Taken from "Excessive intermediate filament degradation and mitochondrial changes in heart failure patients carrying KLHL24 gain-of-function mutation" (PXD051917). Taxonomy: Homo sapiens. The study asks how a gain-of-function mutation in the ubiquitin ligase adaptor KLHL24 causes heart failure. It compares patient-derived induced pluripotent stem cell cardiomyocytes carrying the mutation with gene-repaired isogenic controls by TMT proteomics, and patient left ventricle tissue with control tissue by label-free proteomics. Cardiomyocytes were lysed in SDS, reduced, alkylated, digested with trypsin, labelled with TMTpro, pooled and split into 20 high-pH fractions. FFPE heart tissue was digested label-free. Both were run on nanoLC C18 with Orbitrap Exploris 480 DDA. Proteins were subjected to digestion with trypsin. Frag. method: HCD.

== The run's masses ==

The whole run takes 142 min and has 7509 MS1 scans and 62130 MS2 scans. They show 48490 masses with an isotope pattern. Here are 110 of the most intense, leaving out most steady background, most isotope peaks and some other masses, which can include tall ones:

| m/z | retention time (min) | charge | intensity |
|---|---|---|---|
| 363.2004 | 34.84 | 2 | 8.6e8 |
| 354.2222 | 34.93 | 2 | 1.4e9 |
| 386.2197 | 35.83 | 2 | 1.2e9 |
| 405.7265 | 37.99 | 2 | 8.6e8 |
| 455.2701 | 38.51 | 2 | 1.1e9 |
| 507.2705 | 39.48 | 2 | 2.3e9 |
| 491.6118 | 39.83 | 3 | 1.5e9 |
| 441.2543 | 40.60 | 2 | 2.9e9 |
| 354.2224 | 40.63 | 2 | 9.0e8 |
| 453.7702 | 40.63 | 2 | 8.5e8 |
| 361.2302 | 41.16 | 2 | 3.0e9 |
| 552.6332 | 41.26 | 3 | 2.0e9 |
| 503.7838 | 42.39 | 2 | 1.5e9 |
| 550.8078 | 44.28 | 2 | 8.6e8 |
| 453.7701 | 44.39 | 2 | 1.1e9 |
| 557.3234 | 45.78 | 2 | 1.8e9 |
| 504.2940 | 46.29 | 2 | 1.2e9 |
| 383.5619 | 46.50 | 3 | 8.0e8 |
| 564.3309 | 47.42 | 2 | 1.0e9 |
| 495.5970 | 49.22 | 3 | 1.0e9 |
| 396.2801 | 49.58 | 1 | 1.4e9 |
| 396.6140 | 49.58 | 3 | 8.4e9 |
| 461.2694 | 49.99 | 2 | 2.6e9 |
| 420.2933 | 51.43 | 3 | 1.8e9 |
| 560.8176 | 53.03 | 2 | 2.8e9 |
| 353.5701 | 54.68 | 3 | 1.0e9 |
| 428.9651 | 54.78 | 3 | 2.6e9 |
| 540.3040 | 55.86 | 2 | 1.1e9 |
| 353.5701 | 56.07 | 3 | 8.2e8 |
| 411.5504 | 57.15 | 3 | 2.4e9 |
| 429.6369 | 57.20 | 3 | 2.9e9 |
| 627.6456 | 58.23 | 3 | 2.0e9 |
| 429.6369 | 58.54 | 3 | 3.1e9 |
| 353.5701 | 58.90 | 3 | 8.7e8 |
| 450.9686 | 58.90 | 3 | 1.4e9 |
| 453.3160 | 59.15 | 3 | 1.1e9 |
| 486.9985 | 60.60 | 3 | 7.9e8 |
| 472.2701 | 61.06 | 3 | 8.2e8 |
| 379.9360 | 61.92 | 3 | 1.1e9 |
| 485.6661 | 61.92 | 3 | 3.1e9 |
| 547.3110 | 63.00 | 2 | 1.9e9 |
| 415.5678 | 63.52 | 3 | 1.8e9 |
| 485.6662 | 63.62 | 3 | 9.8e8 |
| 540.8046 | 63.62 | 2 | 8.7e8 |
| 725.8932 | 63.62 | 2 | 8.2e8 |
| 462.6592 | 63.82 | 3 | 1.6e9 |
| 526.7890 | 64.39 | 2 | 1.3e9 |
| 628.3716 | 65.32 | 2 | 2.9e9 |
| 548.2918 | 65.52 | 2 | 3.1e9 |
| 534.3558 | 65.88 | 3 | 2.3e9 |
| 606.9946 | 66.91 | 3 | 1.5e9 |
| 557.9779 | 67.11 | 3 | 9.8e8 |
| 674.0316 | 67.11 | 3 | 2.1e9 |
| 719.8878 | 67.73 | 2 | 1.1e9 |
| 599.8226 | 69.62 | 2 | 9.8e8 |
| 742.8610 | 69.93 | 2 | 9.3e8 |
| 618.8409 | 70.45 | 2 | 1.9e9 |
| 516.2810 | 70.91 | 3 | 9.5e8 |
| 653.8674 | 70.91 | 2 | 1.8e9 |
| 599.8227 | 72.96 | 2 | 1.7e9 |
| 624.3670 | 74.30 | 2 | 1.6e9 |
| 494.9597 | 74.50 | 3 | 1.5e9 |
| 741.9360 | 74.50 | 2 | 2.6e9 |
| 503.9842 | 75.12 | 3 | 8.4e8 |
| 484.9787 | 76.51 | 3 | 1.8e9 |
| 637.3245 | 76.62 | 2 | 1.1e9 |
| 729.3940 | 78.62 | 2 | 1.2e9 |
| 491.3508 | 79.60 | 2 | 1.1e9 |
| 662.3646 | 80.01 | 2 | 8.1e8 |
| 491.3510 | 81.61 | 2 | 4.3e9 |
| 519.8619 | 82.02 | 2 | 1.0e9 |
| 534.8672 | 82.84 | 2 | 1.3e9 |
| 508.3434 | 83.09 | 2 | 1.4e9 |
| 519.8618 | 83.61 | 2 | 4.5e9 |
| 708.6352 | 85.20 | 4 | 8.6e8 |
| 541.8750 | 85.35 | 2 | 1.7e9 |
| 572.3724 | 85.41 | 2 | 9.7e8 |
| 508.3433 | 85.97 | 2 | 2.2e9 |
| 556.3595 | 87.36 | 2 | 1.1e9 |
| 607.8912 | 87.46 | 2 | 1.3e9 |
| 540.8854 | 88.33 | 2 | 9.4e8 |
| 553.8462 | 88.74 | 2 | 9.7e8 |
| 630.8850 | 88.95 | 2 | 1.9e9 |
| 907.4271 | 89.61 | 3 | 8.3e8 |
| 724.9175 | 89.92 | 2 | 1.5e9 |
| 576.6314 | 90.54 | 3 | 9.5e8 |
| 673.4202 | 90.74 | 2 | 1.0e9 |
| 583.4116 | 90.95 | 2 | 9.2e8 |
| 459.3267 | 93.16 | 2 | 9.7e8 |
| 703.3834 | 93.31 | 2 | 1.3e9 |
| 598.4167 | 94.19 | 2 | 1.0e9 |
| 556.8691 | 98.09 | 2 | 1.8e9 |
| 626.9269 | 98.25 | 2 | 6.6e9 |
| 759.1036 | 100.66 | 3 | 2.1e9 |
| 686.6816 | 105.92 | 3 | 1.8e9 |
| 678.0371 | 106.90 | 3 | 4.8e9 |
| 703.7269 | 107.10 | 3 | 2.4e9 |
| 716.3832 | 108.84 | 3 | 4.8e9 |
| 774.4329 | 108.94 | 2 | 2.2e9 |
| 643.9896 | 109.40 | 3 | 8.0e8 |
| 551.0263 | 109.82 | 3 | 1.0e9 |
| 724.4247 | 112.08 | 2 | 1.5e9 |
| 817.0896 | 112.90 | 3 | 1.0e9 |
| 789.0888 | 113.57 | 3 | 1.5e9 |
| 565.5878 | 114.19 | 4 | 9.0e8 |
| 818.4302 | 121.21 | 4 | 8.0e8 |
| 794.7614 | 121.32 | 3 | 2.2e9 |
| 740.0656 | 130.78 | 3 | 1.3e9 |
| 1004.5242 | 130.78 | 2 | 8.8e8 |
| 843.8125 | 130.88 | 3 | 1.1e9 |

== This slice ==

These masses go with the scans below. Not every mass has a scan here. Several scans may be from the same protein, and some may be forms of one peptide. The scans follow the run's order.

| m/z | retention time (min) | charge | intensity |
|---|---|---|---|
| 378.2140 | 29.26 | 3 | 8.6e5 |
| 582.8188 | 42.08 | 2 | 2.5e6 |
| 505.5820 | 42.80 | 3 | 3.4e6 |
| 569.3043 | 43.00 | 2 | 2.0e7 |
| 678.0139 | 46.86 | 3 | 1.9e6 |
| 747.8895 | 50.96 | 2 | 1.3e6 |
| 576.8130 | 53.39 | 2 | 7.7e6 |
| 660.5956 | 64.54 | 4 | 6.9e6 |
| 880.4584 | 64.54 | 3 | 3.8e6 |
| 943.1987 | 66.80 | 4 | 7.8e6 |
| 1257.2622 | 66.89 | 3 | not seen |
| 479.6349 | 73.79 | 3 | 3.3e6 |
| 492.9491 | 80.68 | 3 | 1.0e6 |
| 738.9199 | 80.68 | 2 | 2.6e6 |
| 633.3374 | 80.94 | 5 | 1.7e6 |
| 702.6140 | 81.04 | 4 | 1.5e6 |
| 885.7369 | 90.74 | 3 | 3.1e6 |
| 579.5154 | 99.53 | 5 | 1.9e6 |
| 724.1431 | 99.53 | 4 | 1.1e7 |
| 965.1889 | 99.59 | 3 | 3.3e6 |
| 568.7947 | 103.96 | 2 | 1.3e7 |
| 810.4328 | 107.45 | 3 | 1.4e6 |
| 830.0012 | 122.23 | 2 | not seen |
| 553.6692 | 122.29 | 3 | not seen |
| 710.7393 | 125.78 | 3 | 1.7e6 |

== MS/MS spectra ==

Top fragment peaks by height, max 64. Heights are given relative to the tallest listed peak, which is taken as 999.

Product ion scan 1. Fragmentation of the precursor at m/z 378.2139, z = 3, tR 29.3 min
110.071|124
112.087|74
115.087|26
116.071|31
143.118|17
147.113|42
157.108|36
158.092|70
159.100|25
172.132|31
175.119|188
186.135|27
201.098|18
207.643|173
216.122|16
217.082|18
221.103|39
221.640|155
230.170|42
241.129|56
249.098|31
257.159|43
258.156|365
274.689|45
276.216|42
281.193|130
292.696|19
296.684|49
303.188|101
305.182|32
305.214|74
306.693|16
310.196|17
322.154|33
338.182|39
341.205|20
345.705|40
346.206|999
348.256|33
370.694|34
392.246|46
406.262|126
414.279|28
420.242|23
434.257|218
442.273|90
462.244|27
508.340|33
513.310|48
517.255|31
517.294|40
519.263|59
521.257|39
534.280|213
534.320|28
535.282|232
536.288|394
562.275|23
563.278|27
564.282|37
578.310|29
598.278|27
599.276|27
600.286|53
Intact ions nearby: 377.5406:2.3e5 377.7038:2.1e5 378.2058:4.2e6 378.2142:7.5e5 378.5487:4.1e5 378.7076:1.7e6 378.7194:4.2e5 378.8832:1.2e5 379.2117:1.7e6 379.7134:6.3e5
Labelled peaks: none made
Peptide candidates: not identified

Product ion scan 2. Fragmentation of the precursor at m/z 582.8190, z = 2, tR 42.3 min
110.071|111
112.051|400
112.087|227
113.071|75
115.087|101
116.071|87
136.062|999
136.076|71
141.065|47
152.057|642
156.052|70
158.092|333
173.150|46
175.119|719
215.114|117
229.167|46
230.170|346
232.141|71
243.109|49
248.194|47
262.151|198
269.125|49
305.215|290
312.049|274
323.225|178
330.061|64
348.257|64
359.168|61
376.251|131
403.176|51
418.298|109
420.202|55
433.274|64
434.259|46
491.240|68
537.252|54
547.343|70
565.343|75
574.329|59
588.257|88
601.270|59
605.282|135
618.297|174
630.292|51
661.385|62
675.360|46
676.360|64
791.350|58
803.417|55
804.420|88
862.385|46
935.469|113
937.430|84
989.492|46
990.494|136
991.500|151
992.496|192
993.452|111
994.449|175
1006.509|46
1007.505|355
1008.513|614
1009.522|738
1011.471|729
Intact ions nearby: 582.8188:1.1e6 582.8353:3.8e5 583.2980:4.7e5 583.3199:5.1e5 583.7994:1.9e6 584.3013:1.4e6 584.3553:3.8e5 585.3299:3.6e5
Labelled peaks: 175.12 is y1, 262.15 is y2, 618.30 is y5, 418.30 is b1, 547.34 is b2, 661.39 is b3, 158.09 is y1-17, 359.17 is y3-17, 601.27 is y5-17, 112.09 is imm(R-17), 305.22 is intact tag
Peptide candidates:
  (+304.21)-IENQNSR (98%)
Probable co-eluting peptide: (+304.21)-AGENAGMGR (2+, m/z 583.80): 232.14 is y2, 420.20 is y4, 433.27 is b2, 491.24 is y5, 605.28 is y6, 676.36 is b4, 791.35 is y8, 804.42 is b6

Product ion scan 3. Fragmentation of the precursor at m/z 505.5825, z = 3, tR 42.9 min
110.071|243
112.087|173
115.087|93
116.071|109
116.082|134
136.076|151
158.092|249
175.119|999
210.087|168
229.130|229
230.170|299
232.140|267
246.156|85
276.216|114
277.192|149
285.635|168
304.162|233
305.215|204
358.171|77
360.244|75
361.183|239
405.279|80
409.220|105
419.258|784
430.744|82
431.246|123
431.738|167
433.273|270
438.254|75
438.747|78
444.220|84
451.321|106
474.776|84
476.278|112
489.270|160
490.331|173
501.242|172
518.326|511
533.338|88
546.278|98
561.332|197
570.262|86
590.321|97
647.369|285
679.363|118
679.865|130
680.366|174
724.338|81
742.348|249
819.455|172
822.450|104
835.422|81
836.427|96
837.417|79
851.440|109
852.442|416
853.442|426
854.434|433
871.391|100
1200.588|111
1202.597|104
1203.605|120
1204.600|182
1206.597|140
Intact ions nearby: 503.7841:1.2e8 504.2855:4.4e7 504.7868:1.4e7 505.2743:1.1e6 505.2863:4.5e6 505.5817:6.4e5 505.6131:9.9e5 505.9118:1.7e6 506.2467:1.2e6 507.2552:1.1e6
Labelled peaks: 175.12 is y1, 246.16 is y2, 409.22 is y3, 546.28 is y4, 476.28 is b2, 590.32 is b3, 158.09 is y1-17, 229.13 is y2-17, 110.07 is imm(H), 112.09 is imm(R-17), 136.08 is imm(Y), 305.22 is intact tag
Peptide candidates:
  (+304.21)-GNNESYHYAR (98%)

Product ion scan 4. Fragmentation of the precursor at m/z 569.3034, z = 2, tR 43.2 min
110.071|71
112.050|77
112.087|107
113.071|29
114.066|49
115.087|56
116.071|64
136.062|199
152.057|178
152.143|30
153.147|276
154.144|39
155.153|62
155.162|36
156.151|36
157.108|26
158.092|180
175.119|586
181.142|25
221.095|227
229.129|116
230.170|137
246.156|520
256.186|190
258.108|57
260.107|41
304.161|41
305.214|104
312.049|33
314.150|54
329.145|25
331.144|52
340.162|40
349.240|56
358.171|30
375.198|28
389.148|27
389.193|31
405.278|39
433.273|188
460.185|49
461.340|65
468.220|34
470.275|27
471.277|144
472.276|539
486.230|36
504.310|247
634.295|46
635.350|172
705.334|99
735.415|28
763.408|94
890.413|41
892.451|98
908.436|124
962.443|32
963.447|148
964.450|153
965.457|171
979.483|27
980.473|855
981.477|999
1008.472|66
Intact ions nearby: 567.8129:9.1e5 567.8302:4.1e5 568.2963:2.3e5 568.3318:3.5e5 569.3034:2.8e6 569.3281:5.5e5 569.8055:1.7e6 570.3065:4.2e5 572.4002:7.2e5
Labelled peaks: 175.12 is y1, 246.16 is y2, 375.20 is y3, 634.30 is y5, 705.33 is y6, 433.27 is b1, 504.31 is b2, 635.35 is b3, 763.41 is b4, 892.45 is b5, 157.11 is y1-18, 158.09 is y1-17, 229.13 is y2-17, 358.17 is y3-17, 486.23 is y4-17, 405.28 is a1, 735.42 is a4, 329.15 is internal QEA, 331.14 is internal AMQ, 389.15 is internal MQE, 460.19 is internal AMQE, 112.09 is imm(R-17), 305.21 is intact tag
Peptide candidates:
  (+304.21)-QAMQEAR (99%)

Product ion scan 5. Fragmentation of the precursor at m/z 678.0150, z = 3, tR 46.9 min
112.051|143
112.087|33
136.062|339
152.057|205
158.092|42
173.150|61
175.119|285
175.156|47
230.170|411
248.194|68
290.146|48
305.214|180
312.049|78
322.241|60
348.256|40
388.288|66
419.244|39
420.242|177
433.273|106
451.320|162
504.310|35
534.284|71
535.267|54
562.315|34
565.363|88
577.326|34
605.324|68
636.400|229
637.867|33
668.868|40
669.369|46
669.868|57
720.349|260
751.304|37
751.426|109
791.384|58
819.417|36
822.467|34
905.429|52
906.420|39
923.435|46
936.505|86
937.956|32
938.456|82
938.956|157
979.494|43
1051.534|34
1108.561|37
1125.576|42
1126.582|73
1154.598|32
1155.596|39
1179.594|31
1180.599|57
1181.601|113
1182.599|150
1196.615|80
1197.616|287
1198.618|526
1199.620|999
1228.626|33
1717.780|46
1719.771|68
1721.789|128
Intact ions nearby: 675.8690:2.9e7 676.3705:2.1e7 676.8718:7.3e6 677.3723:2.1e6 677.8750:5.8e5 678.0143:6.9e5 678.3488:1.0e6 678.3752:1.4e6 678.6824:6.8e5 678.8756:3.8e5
Labelled peaks: 175.12 is y1, 290.15 is y2, 751.30 is y6, 433.27 is b1, 504.31 is b2, 158.09 is y1-17, 791.38 is y11-18^2, 112.09 is imm(R-17), 305.21 is intact tag
Peptide candidates:
  (+304.21)-QAEK(+304.21)SETAC(+57.02)EDR (90%)

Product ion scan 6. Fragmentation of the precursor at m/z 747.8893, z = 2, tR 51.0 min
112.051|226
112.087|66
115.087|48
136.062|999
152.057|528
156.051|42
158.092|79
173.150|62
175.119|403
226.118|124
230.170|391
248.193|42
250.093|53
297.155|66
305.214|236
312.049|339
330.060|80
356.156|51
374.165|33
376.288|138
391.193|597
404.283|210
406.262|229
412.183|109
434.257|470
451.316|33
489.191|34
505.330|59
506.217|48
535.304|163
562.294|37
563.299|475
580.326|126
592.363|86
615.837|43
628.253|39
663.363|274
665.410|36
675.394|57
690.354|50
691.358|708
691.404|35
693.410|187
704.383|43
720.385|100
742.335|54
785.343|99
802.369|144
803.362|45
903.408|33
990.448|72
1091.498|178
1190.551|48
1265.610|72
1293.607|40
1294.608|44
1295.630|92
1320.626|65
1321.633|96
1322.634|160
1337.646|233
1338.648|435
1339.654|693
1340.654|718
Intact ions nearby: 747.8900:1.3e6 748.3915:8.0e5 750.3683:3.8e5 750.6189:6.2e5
Labelled peaks: 175.12 is y1, 391.19 is y3, 506.22 is y4, 802.37 is y7, 903.41 is y8, 990.45 is y9, 1091.50 is y10, 404.28 is b1, 505.33 is b2, 592.36 is b3, 693.41 is b4, 158.09 is y1-17, 374.17 is y3-17, 489.19 is y4-17, 785.34 is y7-17, 675.39 is b4-18, 376.29 is a1, 665.41 is a4, 297.16 is internal PQA, 412.18 is internal PQAD, 628.25 is internal PQADSE, 112.09 is imm(R-17), 305.21 is intact tag
Peptide candidates:
  (+304.21)-VTSTPQADSER (99%)

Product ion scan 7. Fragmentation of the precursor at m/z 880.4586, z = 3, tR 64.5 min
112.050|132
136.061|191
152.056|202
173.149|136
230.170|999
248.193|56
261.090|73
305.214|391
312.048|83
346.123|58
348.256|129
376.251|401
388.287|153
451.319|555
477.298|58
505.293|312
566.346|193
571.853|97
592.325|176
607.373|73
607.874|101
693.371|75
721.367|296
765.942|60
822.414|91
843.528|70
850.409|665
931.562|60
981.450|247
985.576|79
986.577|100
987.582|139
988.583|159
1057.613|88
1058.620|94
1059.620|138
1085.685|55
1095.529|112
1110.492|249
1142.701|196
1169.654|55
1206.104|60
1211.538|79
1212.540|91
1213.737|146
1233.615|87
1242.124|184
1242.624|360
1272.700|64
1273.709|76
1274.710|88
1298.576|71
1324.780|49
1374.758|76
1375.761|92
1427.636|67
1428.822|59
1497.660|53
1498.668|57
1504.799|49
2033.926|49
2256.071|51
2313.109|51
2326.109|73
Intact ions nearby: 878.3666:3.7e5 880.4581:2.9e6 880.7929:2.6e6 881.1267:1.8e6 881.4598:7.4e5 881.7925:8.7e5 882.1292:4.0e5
Labelled peaks: 451.32 is y1, 566.35 is y2, 1085.69 is y4, 1142.70 is y5, 571.85 is y5^2, 1213.74 is y6, 607.37 is y6^2, 1428.82 is y8, 376.25 is b1, 505.29 is b2, 592.33 is b3, 721.37 is b4, 850.41 is b5, 981.45 is b6, 1110.49 is b7, 1211.54 is b8, 1298.58 is b9, 1497.66 is b11, 1324.78 is y7-17, 348.26 is a1, 477.30 is a2, 693.37 is a4, 822.41 is a5, 261.09 is internal EM, 346.12 is internal ESE, 305.21 is intact tag, 607.87 is y6^2 M+1, 1212.54 is b8 M+1, 1498.67 is b11 M+1
Peptide candidates:
  (+304.21)-AESEEMETSQAGSK(+304.21)DK(+304.21) (99%)

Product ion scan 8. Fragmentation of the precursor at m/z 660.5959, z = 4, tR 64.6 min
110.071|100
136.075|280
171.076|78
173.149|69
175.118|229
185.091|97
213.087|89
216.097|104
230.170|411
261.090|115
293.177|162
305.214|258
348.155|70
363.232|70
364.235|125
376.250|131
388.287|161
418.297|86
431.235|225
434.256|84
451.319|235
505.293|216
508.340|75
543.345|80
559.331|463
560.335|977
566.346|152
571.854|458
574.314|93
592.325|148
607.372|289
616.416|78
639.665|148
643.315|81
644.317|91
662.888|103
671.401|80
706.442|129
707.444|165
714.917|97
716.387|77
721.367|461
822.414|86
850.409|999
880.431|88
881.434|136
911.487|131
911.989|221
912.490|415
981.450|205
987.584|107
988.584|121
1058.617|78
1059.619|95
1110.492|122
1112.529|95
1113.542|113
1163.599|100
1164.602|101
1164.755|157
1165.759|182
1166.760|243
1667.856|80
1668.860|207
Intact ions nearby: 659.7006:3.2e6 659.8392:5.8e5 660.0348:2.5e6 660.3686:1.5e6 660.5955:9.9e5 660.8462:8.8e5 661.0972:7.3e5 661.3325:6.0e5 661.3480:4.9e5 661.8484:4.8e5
The same neutral mass as scan 7, at another charge and at about the same time. Recurring here: scan 7's b4, b5, b6, b7, y1, y2, y5^2 and y6^2.
Labelled peaks: 451.32 is y1, 566.35 is y2, 543.35 is y4^2, 571.85 is y5^2, 607.37 is y6^2, 671.40 is y7^2, 714.92 is y8^2, 376.25 is b1, 505.29 is b2, 592.33 is b3, 721.37 is b4, 850.41 is b5, 981.45 is b6, 1110.49 is b7, 662.89 is y7-17^2, 574.31 is b3-18, 822.41 is a5, 216.10 is internal AGS, 305.21 is intact tag
Peptide candidates:
  (+304.21)-AESEEMETSQAGSK(+304.21)DK(+304.21) (99%)

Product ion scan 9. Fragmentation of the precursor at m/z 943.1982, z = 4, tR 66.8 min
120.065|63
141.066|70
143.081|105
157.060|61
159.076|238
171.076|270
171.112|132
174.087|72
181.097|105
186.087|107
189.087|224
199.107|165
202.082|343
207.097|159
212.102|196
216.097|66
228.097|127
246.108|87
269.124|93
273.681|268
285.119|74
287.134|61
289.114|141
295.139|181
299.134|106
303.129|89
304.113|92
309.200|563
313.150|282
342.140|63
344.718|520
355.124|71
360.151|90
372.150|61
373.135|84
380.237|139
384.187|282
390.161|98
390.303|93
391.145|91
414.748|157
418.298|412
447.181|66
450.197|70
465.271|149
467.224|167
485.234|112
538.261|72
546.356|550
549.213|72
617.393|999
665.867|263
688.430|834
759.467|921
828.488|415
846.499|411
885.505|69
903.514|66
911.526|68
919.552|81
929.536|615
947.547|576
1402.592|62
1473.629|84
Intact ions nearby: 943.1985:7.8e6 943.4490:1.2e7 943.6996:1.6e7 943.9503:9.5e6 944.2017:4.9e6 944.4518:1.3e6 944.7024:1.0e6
Labelled peaks: 120.07 is y1, 207.10 is y2, 418.30 is b1, 546.36 is b2, 617.39 is b3, 688.43 is b4, 759.47 is b5, 846.50 is b6, 947.55 is b7, 189.09 is y2-18, 303.13 is y3-18, 304.11 is y3-17, 390.16 is y4-18, 391.15 is y4-17, 549.21 is y6-17, 828.49 is b6-18, 929.54 is b7-18, 390.30 is a1, 919.55 is a7, 141.07 is internal AS-18, 143.08 is internal AA, 159.08 is internal AS, 171.11 is internal TP-28, 174.09 is internal SN-28, 181.10 is internal TP-18, 186.09 is internal NA, 199.11 is internal TP, 202.08 is internal SN, 216.10 is internal TN, 228.10 is internal SAS-18, 246.11 is internal SAS, 269.12 is internal TNA-18, 287.13 is internal TNA, 289.11 is internal SNS, 295.14 is internal PTN-18, 313.15 is internal PTN, 360.15 is internal SASN, 384.19 is internal PTNA, 485.23 is internal PTNAT
Peptide candidates:
  (+304.21)-IQAAASTPTNATAASDANTGDRGQTNNAASASASNST (90%)

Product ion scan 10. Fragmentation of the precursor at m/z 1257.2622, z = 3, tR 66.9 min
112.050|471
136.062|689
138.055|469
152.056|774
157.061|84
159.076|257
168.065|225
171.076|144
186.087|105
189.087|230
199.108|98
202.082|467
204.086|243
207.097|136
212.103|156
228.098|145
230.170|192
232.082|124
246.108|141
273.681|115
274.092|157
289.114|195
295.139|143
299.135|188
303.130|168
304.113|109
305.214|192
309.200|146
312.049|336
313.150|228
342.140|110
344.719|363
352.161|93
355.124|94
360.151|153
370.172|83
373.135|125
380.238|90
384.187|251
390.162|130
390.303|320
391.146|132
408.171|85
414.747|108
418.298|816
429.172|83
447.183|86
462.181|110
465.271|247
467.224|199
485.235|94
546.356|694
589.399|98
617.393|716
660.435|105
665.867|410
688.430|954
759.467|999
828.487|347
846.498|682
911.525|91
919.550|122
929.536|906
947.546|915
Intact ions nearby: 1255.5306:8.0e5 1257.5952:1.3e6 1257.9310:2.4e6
Same neutral mass as scan 9, at another charge and at about the same time. The peaks in common include scan 9's b1, b2, b3, b4, b5, b6, b7 and y2.
Labelled peaks: 207.10 is y2, 408.17 is y4, 418.30 is b1, 546.36 is b2, 617.39 is b3, 688.43 is b4, 759.47 is b5, 846.50 is b6, 947.55 is b7, 189.09 is y2-18, 303.13 is y3-18, 304.11 is y3-17, 390.16 is y4-18, 391.15 is y4-17, 462.18 is y5-17, 828.49 is b6-18, 929.54 is b7-18, 390.30 is a1, 589.40 is a3, 660.44 is a4, 919.55 is a7, 159.08 is internal AS, 186.09 is internal NA, 199.11 is internal TP, 202.08 is internal SN, 228.10 is internal SAS-18, 246.11 is internal SAS, 289.11 is internal SNS, 295.14 is internal PTN-18, 313.15 is internal PTN, 360.15 is internal SASN, 384.19 is internal PTNA, 485.24 is internal PTNAT, 305.21 is intact tag
Peptide candidates:
  (+304.21)-IQAAASTPTNATAASDANTGDRGQTNNAASASASNST (90%)

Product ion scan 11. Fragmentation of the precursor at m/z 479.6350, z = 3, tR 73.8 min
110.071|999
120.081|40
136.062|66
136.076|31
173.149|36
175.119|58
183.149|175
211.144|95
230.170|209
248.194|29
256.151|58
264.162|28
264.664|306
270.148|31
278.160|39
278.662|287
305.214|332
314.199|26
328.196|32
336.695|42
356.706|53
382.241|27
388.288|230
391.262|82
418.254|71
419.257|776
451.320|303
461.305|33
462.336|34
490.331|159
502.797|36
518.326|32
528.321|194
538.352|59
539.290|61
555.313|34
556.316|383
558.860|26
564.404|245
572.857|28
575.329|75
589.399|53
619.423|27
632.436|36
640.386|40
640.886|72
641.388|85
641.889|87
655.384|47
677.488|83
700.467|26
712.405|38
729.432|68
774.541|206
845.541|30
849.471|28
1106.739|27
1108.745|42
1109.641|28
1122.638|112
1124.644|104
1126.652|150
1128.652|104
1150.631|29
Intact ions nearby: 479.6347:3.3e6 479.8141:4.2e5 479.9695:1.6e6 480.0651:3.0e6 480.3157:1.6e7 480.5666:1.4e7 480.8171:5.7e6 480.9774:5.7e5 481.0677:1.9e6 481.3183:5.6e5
Labelled peaks: 451.32 is y1, 845.54 is y5, 575.33 is b2-17, 336.70 is b3-17^2, 305.21 is intact tag
Peptide candidates:
  (+304.21)-MRPPVTK(+304.21) (60%)
Probable co-eluting peptide: (+304.21)-NHVGK(+304.21)PLLK(+304.21) (4+, m/z 480.32): 556.32 is b2, 564.40 is y2, 655.38 is b3, 677.49 is y3, 712.41 is b4, 774.54 is y4

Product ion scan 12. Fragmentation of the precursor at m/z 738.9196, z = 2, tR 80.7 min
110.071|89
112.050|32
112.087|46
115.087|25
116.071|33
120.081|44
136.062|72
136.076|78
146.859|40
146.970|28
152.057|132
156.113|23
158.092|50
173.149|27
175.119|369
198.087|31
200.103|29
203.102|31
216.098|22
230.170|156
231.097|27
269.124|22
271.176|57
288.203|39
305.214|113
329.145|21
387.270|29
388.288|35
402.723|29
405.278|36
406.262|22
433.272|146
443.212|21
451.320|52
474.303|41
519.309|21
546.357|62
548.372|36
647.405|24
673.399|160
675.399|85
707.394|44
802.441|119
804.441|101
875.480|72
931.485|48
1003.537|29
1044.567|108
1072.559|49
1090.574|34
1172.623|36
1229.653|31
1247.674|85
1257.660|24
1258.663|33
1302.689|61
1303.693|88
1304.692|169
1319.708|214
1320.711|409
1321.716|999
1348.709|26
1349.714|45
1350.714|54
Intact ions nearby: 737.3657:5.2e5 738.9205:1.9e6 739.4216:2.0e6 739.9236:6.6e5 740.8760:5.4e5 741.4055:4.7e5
Labelled peaks: 175.12 is y1, 288.20 is y2, 387.27 is y3, 474.30 is y4, 673.40 is y6, 802.44 is y7, 931.49 is y8, 1044.57 is y9, 433.27 is b1, 546.36 is b2, 675.40 is b3, 804.44 is b4, 875.48 is b5, 1003.54 is b6, 1090.57 is b7, 158.09 is y1-17, 271.18 is y2-17, 1072.56 is b7-18, 405.28 is a1, 647.41 is a3, 329.15 is internal EAQ, 443.21 is internal IEEA, 112.09 is imm(R-17), 305.21 is intact tag
Peptide candidates:
  (+304.21)-QIEEAQSVLR (99%)

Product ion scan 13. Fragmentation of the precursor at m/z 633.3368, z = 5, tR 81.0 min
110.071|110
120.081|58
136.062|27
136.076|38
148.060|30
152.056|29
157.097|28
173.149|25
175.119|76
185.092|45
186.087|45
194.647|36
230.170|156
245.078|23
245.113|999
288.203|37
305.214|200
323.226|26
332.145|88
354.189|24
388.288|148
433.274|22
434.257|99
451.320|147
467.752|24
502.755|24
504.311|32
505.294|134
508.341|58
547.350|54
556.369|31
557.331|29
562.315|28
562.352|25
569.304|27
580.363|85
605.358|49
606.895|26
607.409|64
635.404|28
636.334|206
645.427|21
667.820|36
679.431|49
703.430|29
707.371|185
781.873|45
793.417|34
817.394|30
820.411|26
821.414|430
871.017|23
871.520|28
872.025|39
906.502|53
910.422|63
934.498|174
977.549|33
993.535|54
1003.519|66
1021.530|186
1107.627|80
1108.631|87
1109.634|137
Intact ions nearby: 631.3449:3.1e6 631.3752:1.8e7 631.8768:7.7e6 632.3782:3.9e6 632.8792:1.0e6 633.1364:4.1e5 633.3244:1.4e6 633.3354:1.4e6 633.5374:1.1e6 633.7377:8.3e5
Labelled peaks: 451.32 is y1, 580.36 is y2, 679.43 is y3, 556.37 is y4^2, 606.90 is y5^2, 547.35 is b2, 667.82 is b8^2, 781.87 is b10^2, 817.39 is b11^2, 910.42 is b13^2, 562.35 is y2-18, 906.50 is y11-17^2, 110.07 is imm(H), 136.08 is imm(Y), 305.21 is intact tag
Peptide candidates:
  NK(+304.21)EDQYDHLDAADMTK(+304.21)VEK(+304.21) (90%)

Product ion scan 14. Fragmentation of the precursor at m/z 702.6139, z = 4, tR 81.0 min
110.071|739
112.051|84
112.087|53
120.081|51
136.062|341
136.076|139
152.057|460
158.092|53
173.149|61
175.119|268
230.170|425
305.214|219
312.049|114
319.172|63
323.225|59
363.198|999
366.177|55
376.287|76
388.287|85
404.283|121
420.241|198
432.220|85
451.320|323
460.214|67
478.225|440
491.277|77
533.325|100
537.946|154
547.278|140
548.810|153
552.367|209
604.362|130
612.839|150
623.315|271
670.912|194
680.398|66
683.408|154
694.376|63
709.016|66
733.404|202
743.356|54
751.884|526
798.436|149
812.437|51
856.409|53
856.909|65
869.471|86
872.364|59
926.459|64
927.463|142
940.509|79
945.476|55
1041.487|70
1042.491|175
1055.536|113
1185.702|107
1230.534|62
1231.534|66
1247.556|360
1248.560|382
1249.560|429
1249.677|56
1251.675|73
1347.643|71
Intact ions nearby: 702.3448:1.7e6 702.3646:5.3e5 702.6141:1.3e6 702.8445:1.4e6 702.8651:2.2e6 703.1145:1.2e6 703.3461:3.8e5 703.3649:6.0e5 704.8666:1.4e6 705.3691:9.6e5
Labelled peaks: 451.32 is y1, 552.37 is y2, 683.41 is y3, 798.44 is y4, 869.47 is y5, 940.51 is y6, 1055.54 is y7, 856.41 is y12^2, 420.24 is b1, 548.81 is b4^2, 612.84 is b5^2, 694.38 is b6^2, 751.88 is b7^2, 547.28 is b8^3, 623.32 is b10^3, 709.02 is b13^3, 366.18 is internal DHL, 110.07 is imm(H), 136.08 is imm(Y), 305.21 is intact tag, 856.91 is y12^2 M+1
Peptide candidates:
  (+304.21)-N(+0.98)K(+304.21)EDQYDHLDAADMTK(+304.21) (99%)

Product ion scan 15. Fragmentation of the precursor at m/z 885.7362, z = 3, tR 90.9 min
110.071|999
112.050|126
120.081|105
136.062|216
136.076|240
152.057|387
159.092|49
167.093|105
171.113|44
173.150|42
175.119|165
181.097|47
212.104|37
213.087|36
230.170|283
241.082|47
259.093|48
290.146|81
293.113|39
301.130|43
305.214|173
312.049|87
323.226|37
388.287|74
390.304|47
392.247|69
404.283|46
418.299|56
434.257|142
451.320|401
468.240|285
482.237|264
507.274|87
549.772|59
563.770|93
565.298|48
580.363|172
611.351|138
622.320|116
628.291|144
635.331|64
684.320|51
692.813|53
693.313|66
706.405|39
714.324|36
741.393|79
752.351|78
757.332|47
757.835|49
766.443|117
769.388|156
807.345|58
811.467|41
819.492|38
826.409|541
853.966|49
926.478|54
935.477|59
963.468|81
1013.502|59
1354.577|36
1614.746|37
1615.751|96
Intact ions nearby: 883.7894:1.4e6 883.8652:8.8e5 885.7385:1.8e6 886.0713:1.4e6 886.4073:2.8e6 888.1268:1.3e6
Labelled peaks: 451.32 is y1, 580.36 is y2, 766.44 is y3, 926.48 is y4, 1013.50 is y5, 434.26 is b1, 565.30 is b2, 622.32 is b3, 769.39 is b4, 826.41 is b5, 963.47 is b6, 482.24 is b6^2, 563.77 is b7^2, 628.29 is b8^2, 692.81 is b9^2, 757.33 is b10^2, 741.39 is a4, 935.48 is a6, 241.08 is internal EE-18, 259.09 is internal EE, 293.11 is internal YE, 301.13 is internal HY, 110.07 is imm(H), 120.08 is imm(F), 136.08 is imm(Y), 159.09 is imm(W), 305.21 is intact tag, 693.31 is b9^2 M+1, 757.84 is b10^2 M+1
Peptide candidates:
  (+304.21)-EMGFGHYEEEESC(+57.02)WEK(+304.21) (99%)

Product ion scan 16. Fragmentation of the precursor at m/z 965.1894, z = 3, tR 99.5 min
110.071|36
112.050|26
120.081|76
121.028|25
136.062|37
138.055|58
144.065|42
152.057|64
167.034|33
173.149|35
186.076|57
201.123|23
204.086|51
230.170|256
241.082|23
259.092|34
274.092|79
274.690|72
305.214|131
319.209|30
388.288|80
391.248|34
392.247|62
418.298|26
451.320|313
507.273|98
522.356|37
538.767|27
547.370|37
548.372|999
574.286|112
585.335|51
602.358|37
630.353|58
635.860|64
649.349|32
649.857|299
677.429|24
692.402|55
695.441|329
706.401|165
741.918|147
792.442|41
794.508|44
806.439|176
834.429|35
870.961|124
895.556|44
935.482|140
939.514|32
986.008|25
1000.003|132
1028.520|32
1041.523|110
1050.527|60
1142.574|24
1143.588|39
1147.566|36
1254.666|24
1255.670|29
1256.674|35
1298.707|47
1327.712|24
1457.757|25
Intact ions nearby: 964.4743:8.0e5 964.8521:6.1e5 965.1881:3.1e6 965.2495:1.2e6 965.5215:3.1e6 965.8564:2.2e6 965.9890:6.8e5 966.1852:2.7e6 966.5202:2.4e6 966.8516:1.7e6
Labelled peaks: 451.32 is y1, 548.37 is y2, 274.69 is y2^2, 695.44 is y3, 794.51 is y4, 895.56 is y5, 392.25 is b1, 507.27 is b2, 585.34 is b5^2, 1298.71 is b6, 649.86 is b6^2, 706.40 is b7^2, 741.92 is b8^2, 806.44 is b9^2, 870.96 is b10^2, 935.48 is b11^2, 1000.00 is b12^2, 1050.53 is b13^2, 677.43 is y3-18, 1041.52 is b13-18^2, 201.12 is internal TV, 241.08 is internal EE-18, 259.09 is internal EE, 792.44 is internal K(+304.21)TEE, 120.08 is imm(F), 305.21 is intact tag
Peptide candidates:
  (+304.21)-SDK(+304.21)TEEIAEEEETVFPK(+304.21) (99%)

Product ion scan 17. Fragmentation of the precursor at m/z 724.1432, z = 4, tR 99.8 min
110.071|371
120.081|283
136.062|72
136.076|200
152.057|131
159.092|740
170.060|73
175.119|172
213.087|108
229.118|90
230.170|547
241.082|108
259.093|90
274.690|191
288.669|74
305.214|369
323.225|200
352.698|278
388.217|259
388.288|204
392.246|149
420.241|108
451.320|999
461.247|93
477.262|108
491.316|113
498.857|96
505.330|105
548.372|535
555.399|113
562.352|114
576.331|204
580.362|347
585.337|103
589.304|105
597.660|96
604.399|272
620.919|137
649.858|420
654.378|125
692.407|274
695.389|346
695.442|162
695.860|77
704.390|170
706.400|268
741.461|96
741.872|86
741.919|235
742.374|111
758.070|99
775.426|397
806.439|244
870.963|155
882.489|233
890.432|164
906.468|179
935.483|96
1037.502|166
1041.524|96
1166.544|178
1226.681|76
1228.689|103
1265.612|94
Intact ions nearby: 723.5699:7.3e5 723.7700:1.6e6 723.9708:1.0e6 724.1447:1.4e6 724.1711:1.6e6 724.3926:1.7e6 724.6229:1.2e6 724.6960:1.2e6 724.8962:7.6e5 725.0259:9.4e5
Same neutral mass as scan 16, at another charge and at about the same time. Shared peaks include scan 16's b8^2, b9^2, b10^2, b11^2, y1, y2, y2^2 and y3.
Labelled peaks: 451.32 is y1, 548.37 is y2, 274.69 is y2^2, 695.44 is y3, 392.25 is b1, 585.34 is b5^2, 649.86 is b6^2, 706.40 is b7^2, 741.92 is b8^2, 806.44 is b9^2, 870.96 is b10^2, 935.48 is b11^2, 576.33 is b5-18^2, 1041.52 is b13-18^2, 120.08 is imm(F), 305.21 is intact tag
Peptide candidates:
  (+304.21)-SDK(+304.21)TEEIAEEEETVFPK(+304.21) (99%)

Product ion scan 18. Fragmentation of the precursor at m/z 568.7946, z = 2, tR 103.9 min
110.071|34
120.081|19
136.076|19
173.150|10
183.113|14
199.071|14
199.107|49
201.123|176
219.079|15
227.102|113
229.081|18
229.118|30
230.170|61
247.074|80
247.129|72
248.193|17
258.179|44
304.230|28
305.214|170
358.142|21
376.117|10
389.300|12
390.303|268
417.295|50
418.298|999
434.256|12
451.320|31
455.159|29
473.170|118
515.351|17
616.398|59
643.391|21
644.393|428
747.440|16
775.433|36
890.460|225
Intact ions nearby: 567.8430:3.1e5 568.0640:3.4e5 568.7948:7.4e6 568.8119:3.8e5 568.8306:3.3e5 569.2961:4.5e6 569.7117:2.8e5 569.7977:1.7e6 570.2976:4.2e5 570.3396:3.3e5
Labelled peaks: 247.13 is y2, 418.30 is b1, 515.35 is b2, 644.39 is b3, 775.43 is b4, 890.46 is b5, 229.12 is y2-18, 390.30 is a1, 616.40 is a3, 747.44 is a4, 199.11 is internal PE-28, 219.08 is internal MD-28, 227.10 is internal PE, 247.07 is internal MD, 358.14 is internal PEM, 376.12 is internal EMD, 473.17 is internal PEMD, 305.21 is intact tag
Peptide candidates:
  (+304.21)-LPEMDID (60%)

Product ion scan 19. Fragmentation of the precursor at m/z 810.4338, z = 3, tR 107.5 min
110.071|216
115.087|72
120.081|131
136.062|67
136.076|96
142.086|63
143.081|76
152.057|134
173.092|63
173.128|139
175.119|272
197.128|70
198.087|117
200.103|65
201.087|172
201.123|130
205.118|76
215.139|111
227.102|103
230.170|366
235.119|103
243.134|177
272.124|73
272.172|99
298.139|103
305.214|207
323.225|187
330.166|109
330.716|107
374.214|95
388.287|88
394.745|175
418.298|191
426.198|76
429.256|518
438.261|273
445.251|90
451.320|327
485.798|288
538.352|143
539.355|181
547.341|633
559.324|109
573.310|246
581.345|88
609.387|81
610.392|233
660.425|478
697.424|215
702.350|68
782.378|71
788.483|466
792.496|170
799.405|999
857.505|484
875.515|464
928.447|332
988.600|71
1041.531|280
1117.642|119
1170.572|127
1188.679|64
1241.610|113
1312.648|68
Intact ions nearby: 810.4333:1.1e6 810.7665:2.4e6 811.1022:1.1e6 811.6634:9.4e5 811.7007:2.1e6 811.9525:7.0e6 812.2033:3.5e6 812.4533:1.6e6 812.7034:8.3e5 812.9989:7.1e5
Labelled peaks: 175.12 is y1, 374.21 is y3, 573.31 is y5, 702.35 is y6, 799.41 is y7, 928.45 is y8, 1041.53 is y9, 1170.57 is y10, 1241.61 is y11, 1312.65 is y12, 418.30 is b1, 547.34 is b2, 660.43 is b3, 788.48 is b4, 875.52 is b5, 988.60 is b6, 1117.64 is b7, 1188.68 is b8, 782.38 is y7-17, 857.51 is b5-18, 115.09 is internal AA-28, 143.08 is internal AA, 173.09 is internal EA-28, 173.13 is internal SL-28, 200.10 is internal AQ, 201.09 is internal EA, 201.12 is internal SL, 215.14 is internal EL-28, 227.10 is internal EP, 243.13 is internal EL, 272.12 is internal EAA, 298.14 is internal PEA, 330.17 is internal SLE, 426.20 is internal PEAQ, 305.21 is intact tag
Peptide candidates:
  (+304.21)-LELQSLEAAEIEPEAQAQR (99%)

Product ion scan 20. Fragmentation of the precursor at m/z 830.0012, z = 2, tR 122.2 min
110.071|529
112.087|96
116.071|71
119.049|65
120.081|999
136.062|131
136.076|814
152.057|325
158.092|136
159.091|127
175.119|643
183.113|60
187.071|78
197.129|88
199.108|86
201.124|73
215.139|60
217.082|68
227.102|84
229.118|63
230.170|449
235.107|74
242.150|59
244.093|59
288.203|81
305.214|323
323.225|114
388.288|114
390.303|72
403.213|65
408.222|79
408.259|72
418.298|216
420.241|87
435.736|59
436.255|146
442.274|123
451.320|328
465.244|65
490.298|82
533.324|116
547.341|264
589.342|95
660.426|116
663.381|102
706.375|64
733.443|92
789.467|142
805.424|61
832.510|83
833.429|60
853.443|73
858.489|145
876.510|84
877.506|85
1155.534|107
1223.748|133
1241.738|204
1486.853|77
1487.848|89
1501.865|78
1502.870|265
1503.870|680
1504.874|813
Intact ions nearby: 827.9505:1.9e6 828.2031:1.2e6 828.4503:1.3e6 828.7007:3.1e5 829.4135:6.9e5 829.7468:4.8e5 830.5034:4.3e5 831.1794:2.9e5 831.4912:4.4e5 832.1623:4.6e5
Labelled peaks: 175.12 is y1, 288.20 is y2, 1223.75 is y13, 436.26 is b1, 805.42 is b6, 158.09 is y1-17, 408.26 is a1, 112.09 is imm(R-17), 305.21 is intact tag
Peptide candidates:
  (+304.21)-MGPSGAALGVLILR (90%)

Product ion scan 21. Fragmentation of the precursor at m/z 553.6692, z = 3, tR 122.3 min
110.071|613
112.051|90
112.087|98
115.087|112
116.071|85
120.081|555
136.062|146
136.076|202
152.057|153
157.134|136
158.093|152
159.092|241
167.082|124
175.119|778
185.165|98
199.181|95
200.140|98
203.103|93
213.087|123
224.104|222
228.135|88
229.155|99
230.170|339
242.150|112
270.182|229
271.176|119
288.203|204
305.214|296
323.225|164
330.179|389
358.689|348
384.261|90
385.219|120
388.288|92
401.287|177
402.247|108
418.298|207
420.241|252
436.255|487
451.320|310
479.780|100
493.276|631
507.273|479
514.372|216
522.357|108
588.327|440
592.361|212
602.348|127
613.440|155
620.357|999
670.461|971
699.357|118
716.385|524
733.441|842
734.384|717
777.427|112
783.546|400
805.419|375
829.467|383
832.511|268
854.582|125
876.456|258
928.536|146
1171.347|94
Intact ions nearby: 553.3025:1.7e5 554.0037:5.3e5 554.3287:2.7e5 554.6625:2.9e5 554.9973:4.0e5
Same neutral mass as scan 20, at another charge and at about the same time. The peaks in common include scan 20's b1, b6, y1 and y2.
Labelled peaks: 175.12 is y1, 288.20 is y2, 401.29 is y3, 514.37 is y4, 613.44 is y5, 670.46 is y6, 783.55 is y7, 854.58 is y8, 436.26 is b1, 493.28 is b2, 734.38 is b5, 805.42 is b6, 876.46 is b7, 158.09 is y1-17, 271.18 is y2-17, 384.26 is y3-17, 777.43 is a6, 242.15 is internal ALG, 270.18 is internal LGV, 112.09 is imm(R-17), 305.21 is intact tag
Peptide candidates:
  (+304.21)-MGPSGAALGVLILR (99%)

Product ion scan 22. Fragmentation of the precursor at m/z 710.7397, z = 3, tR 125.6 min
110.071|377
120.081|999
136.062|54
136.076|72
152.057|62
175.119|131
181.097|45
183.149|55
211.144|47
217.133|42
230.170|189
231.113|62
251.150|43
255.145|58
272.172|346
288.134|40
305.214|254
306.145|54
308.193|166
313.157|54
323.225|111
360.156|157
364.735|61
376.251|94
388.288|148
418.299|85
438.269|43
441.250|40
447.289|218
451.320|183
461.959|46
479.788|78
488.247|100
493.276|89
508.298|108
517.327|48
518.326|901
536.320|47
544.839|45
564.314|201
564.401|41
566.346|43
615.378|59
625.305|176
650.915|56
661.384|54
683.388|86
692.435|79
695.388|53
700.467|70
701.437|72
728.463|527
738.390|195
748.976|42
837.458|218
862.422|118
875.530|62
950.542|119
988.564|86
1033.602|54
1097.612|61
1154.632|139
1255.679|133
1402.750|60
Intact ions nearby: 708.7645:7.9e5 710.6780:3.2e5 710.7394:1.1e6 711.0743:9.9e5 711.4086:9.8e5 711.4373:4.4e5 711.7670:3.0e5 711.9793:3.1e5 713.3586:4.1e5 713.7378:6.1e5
Labelled peaks: 175.12 is y1, 272.17 is y2, 488.25 is y4, 625.31 is y5, 313.16 is y5^2, 738.39 is y6, 837.46 is y7, 950.54 is y8, 1097.61 is y9, 1154.63 is y10, 1255.68 is y11, 1402.75 is y12, 376.25 is b1, 447.29 is b2, 518.33 is b3, 615.38 is b4, 728.46 is b5, 875.53 is b6, 1033.60 is b8, 255.15 is y2-17, 700.47 is a5, 183.15 is internal PL-28, 211.14 is internal PL, 251.15 is internal LH, 288.13 is internal FTG-18, 306.15 is internal FTG, 110.07 is imm(H), 120.08 is imm(F), 305.21 is intact tag
Peptide candidates:
  (+304.21)-AAAPLFTGFLVLHSEPR (99%)

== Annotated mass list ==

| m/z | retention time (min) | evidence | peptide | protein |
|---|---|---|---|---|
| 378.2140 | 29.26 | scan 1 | no label | - |
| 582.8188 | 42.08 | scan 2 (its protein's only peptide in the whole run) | (+304.21)-IENQNSR | HDAC3 (rests on one peptide) |
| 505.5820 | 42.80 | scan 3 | (+304.21)-GNNESYHYAR | GBE1 |
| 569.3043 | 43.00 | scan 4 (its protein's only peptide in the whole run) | (+304.21)-QAMQEAR | SMCO4 (rests on one peptide) |
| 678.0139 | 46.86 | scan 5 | (+304.21)-QAEK(+304.21)SETAC(+57.02)EDR | UCKL1 |
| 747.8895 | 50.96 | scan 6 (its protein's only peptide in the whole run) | (+304.21)-VTSTPQADSER | NHSL2 (rests on one peptide) |
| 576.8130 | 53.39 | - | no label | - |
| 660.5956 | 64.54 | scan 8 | (+304.21)-AESEEMETSQAGSK(+304.21)DK(+304.21) | HSPA4 |
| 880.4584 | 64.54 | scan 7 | (+304.21)-AESEEMETSQAGSK(+304.21)DK(+304.21) | HSPA4 |
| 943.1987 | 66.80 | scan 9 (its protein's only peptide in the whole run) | (+304.21)-IQAAASTPTNATAASDANTGDRGQTNNAASASASNST | GSK3B (rests on one peptide) |
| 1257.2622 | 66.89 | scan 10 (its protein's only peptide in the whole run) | (+304.21)-IQAAASTPTNATAASDANTGDRGQTNNAASASASNST | GSK3B (rests on one peptide) |
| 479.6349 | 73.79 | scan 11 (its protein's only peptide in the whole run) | (+304.21)-MRPPVTK(+304.21) (uncertain) | R3HDM2, if the peptide is right (rests on one peptide) |
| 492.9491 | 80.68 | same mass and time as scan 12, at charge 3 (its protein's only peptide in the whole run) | (+304.21)-QIEEAQSVLR | SLC22A17 (rests on one peptide) |
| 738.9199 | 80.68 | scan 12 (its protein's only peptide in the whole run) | (+304.21)-QIEEAQSVLR | SLC22A17 (rests on one peptide) |
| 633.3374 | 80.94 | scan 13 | NK(+304.21)EDQYDHLDAADMTK(+304.21)VEK(+304.21) | HSPA4 |
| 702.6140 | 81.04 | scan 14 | (+304.21)-N(+0.98)K(+304.21)EDQYDHLDAADMTK(+304.21) | HSPA4 |
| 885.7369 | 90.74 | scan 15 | (+304.21)-EMGFGHYEEEESC(+57.02)WEK(+304.21) | PPIL4 |
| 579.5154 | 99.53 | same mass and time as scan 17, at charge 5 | (+304.21)-SDK(+304.21)TEEIAEEEETVFPK(+304.21) | DDX21 |
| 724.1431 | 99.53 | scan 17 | (+304.21)-SDK(+304.21)TEEIAEEEETVFPK(+304.21) | DDX21 |
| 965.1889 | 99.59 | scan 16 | (+304.21)-SDK(+304.21)TEEIAEEEETVFPK(+304.21) | DDX21 |
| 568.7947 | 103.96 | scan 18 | (+304.21)-LPEMDID (uncertain) | HSPA4, if the peptide is right |
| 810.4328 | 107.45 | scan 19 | (+304.21)-LELQSLEAAEIEPEAQAQR | STK11IP |
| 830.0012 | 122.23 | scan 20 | (+304.21)-MGPSGAALGVLILR | STK11IP |
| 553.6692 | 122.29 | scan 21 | (+304.21)-MGPSGAALGVLILR | STK11IP |
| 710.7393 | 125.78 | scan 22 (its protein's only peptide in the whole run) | (+304.21)-AAAPLFTGFLVLHSEPR | MROH1 (rests on one peptide) |

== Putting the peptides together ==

- Scans 7, 8, 13 and 14: 3 peptides of Heat shock 70 kDa protein 4 (HSPA4, P34932). These scans cover residues 544-559 and 718-736 of its 840 residues. Scan 18 may belong here too.
- Scans 19, 20 and 21: 2 peptides of Serine/threonine-protein kinase 11-interacting protein (STK11IP, Q8N1F8). These scans cover residues 227-240 and 580-598 of its 1088 residues.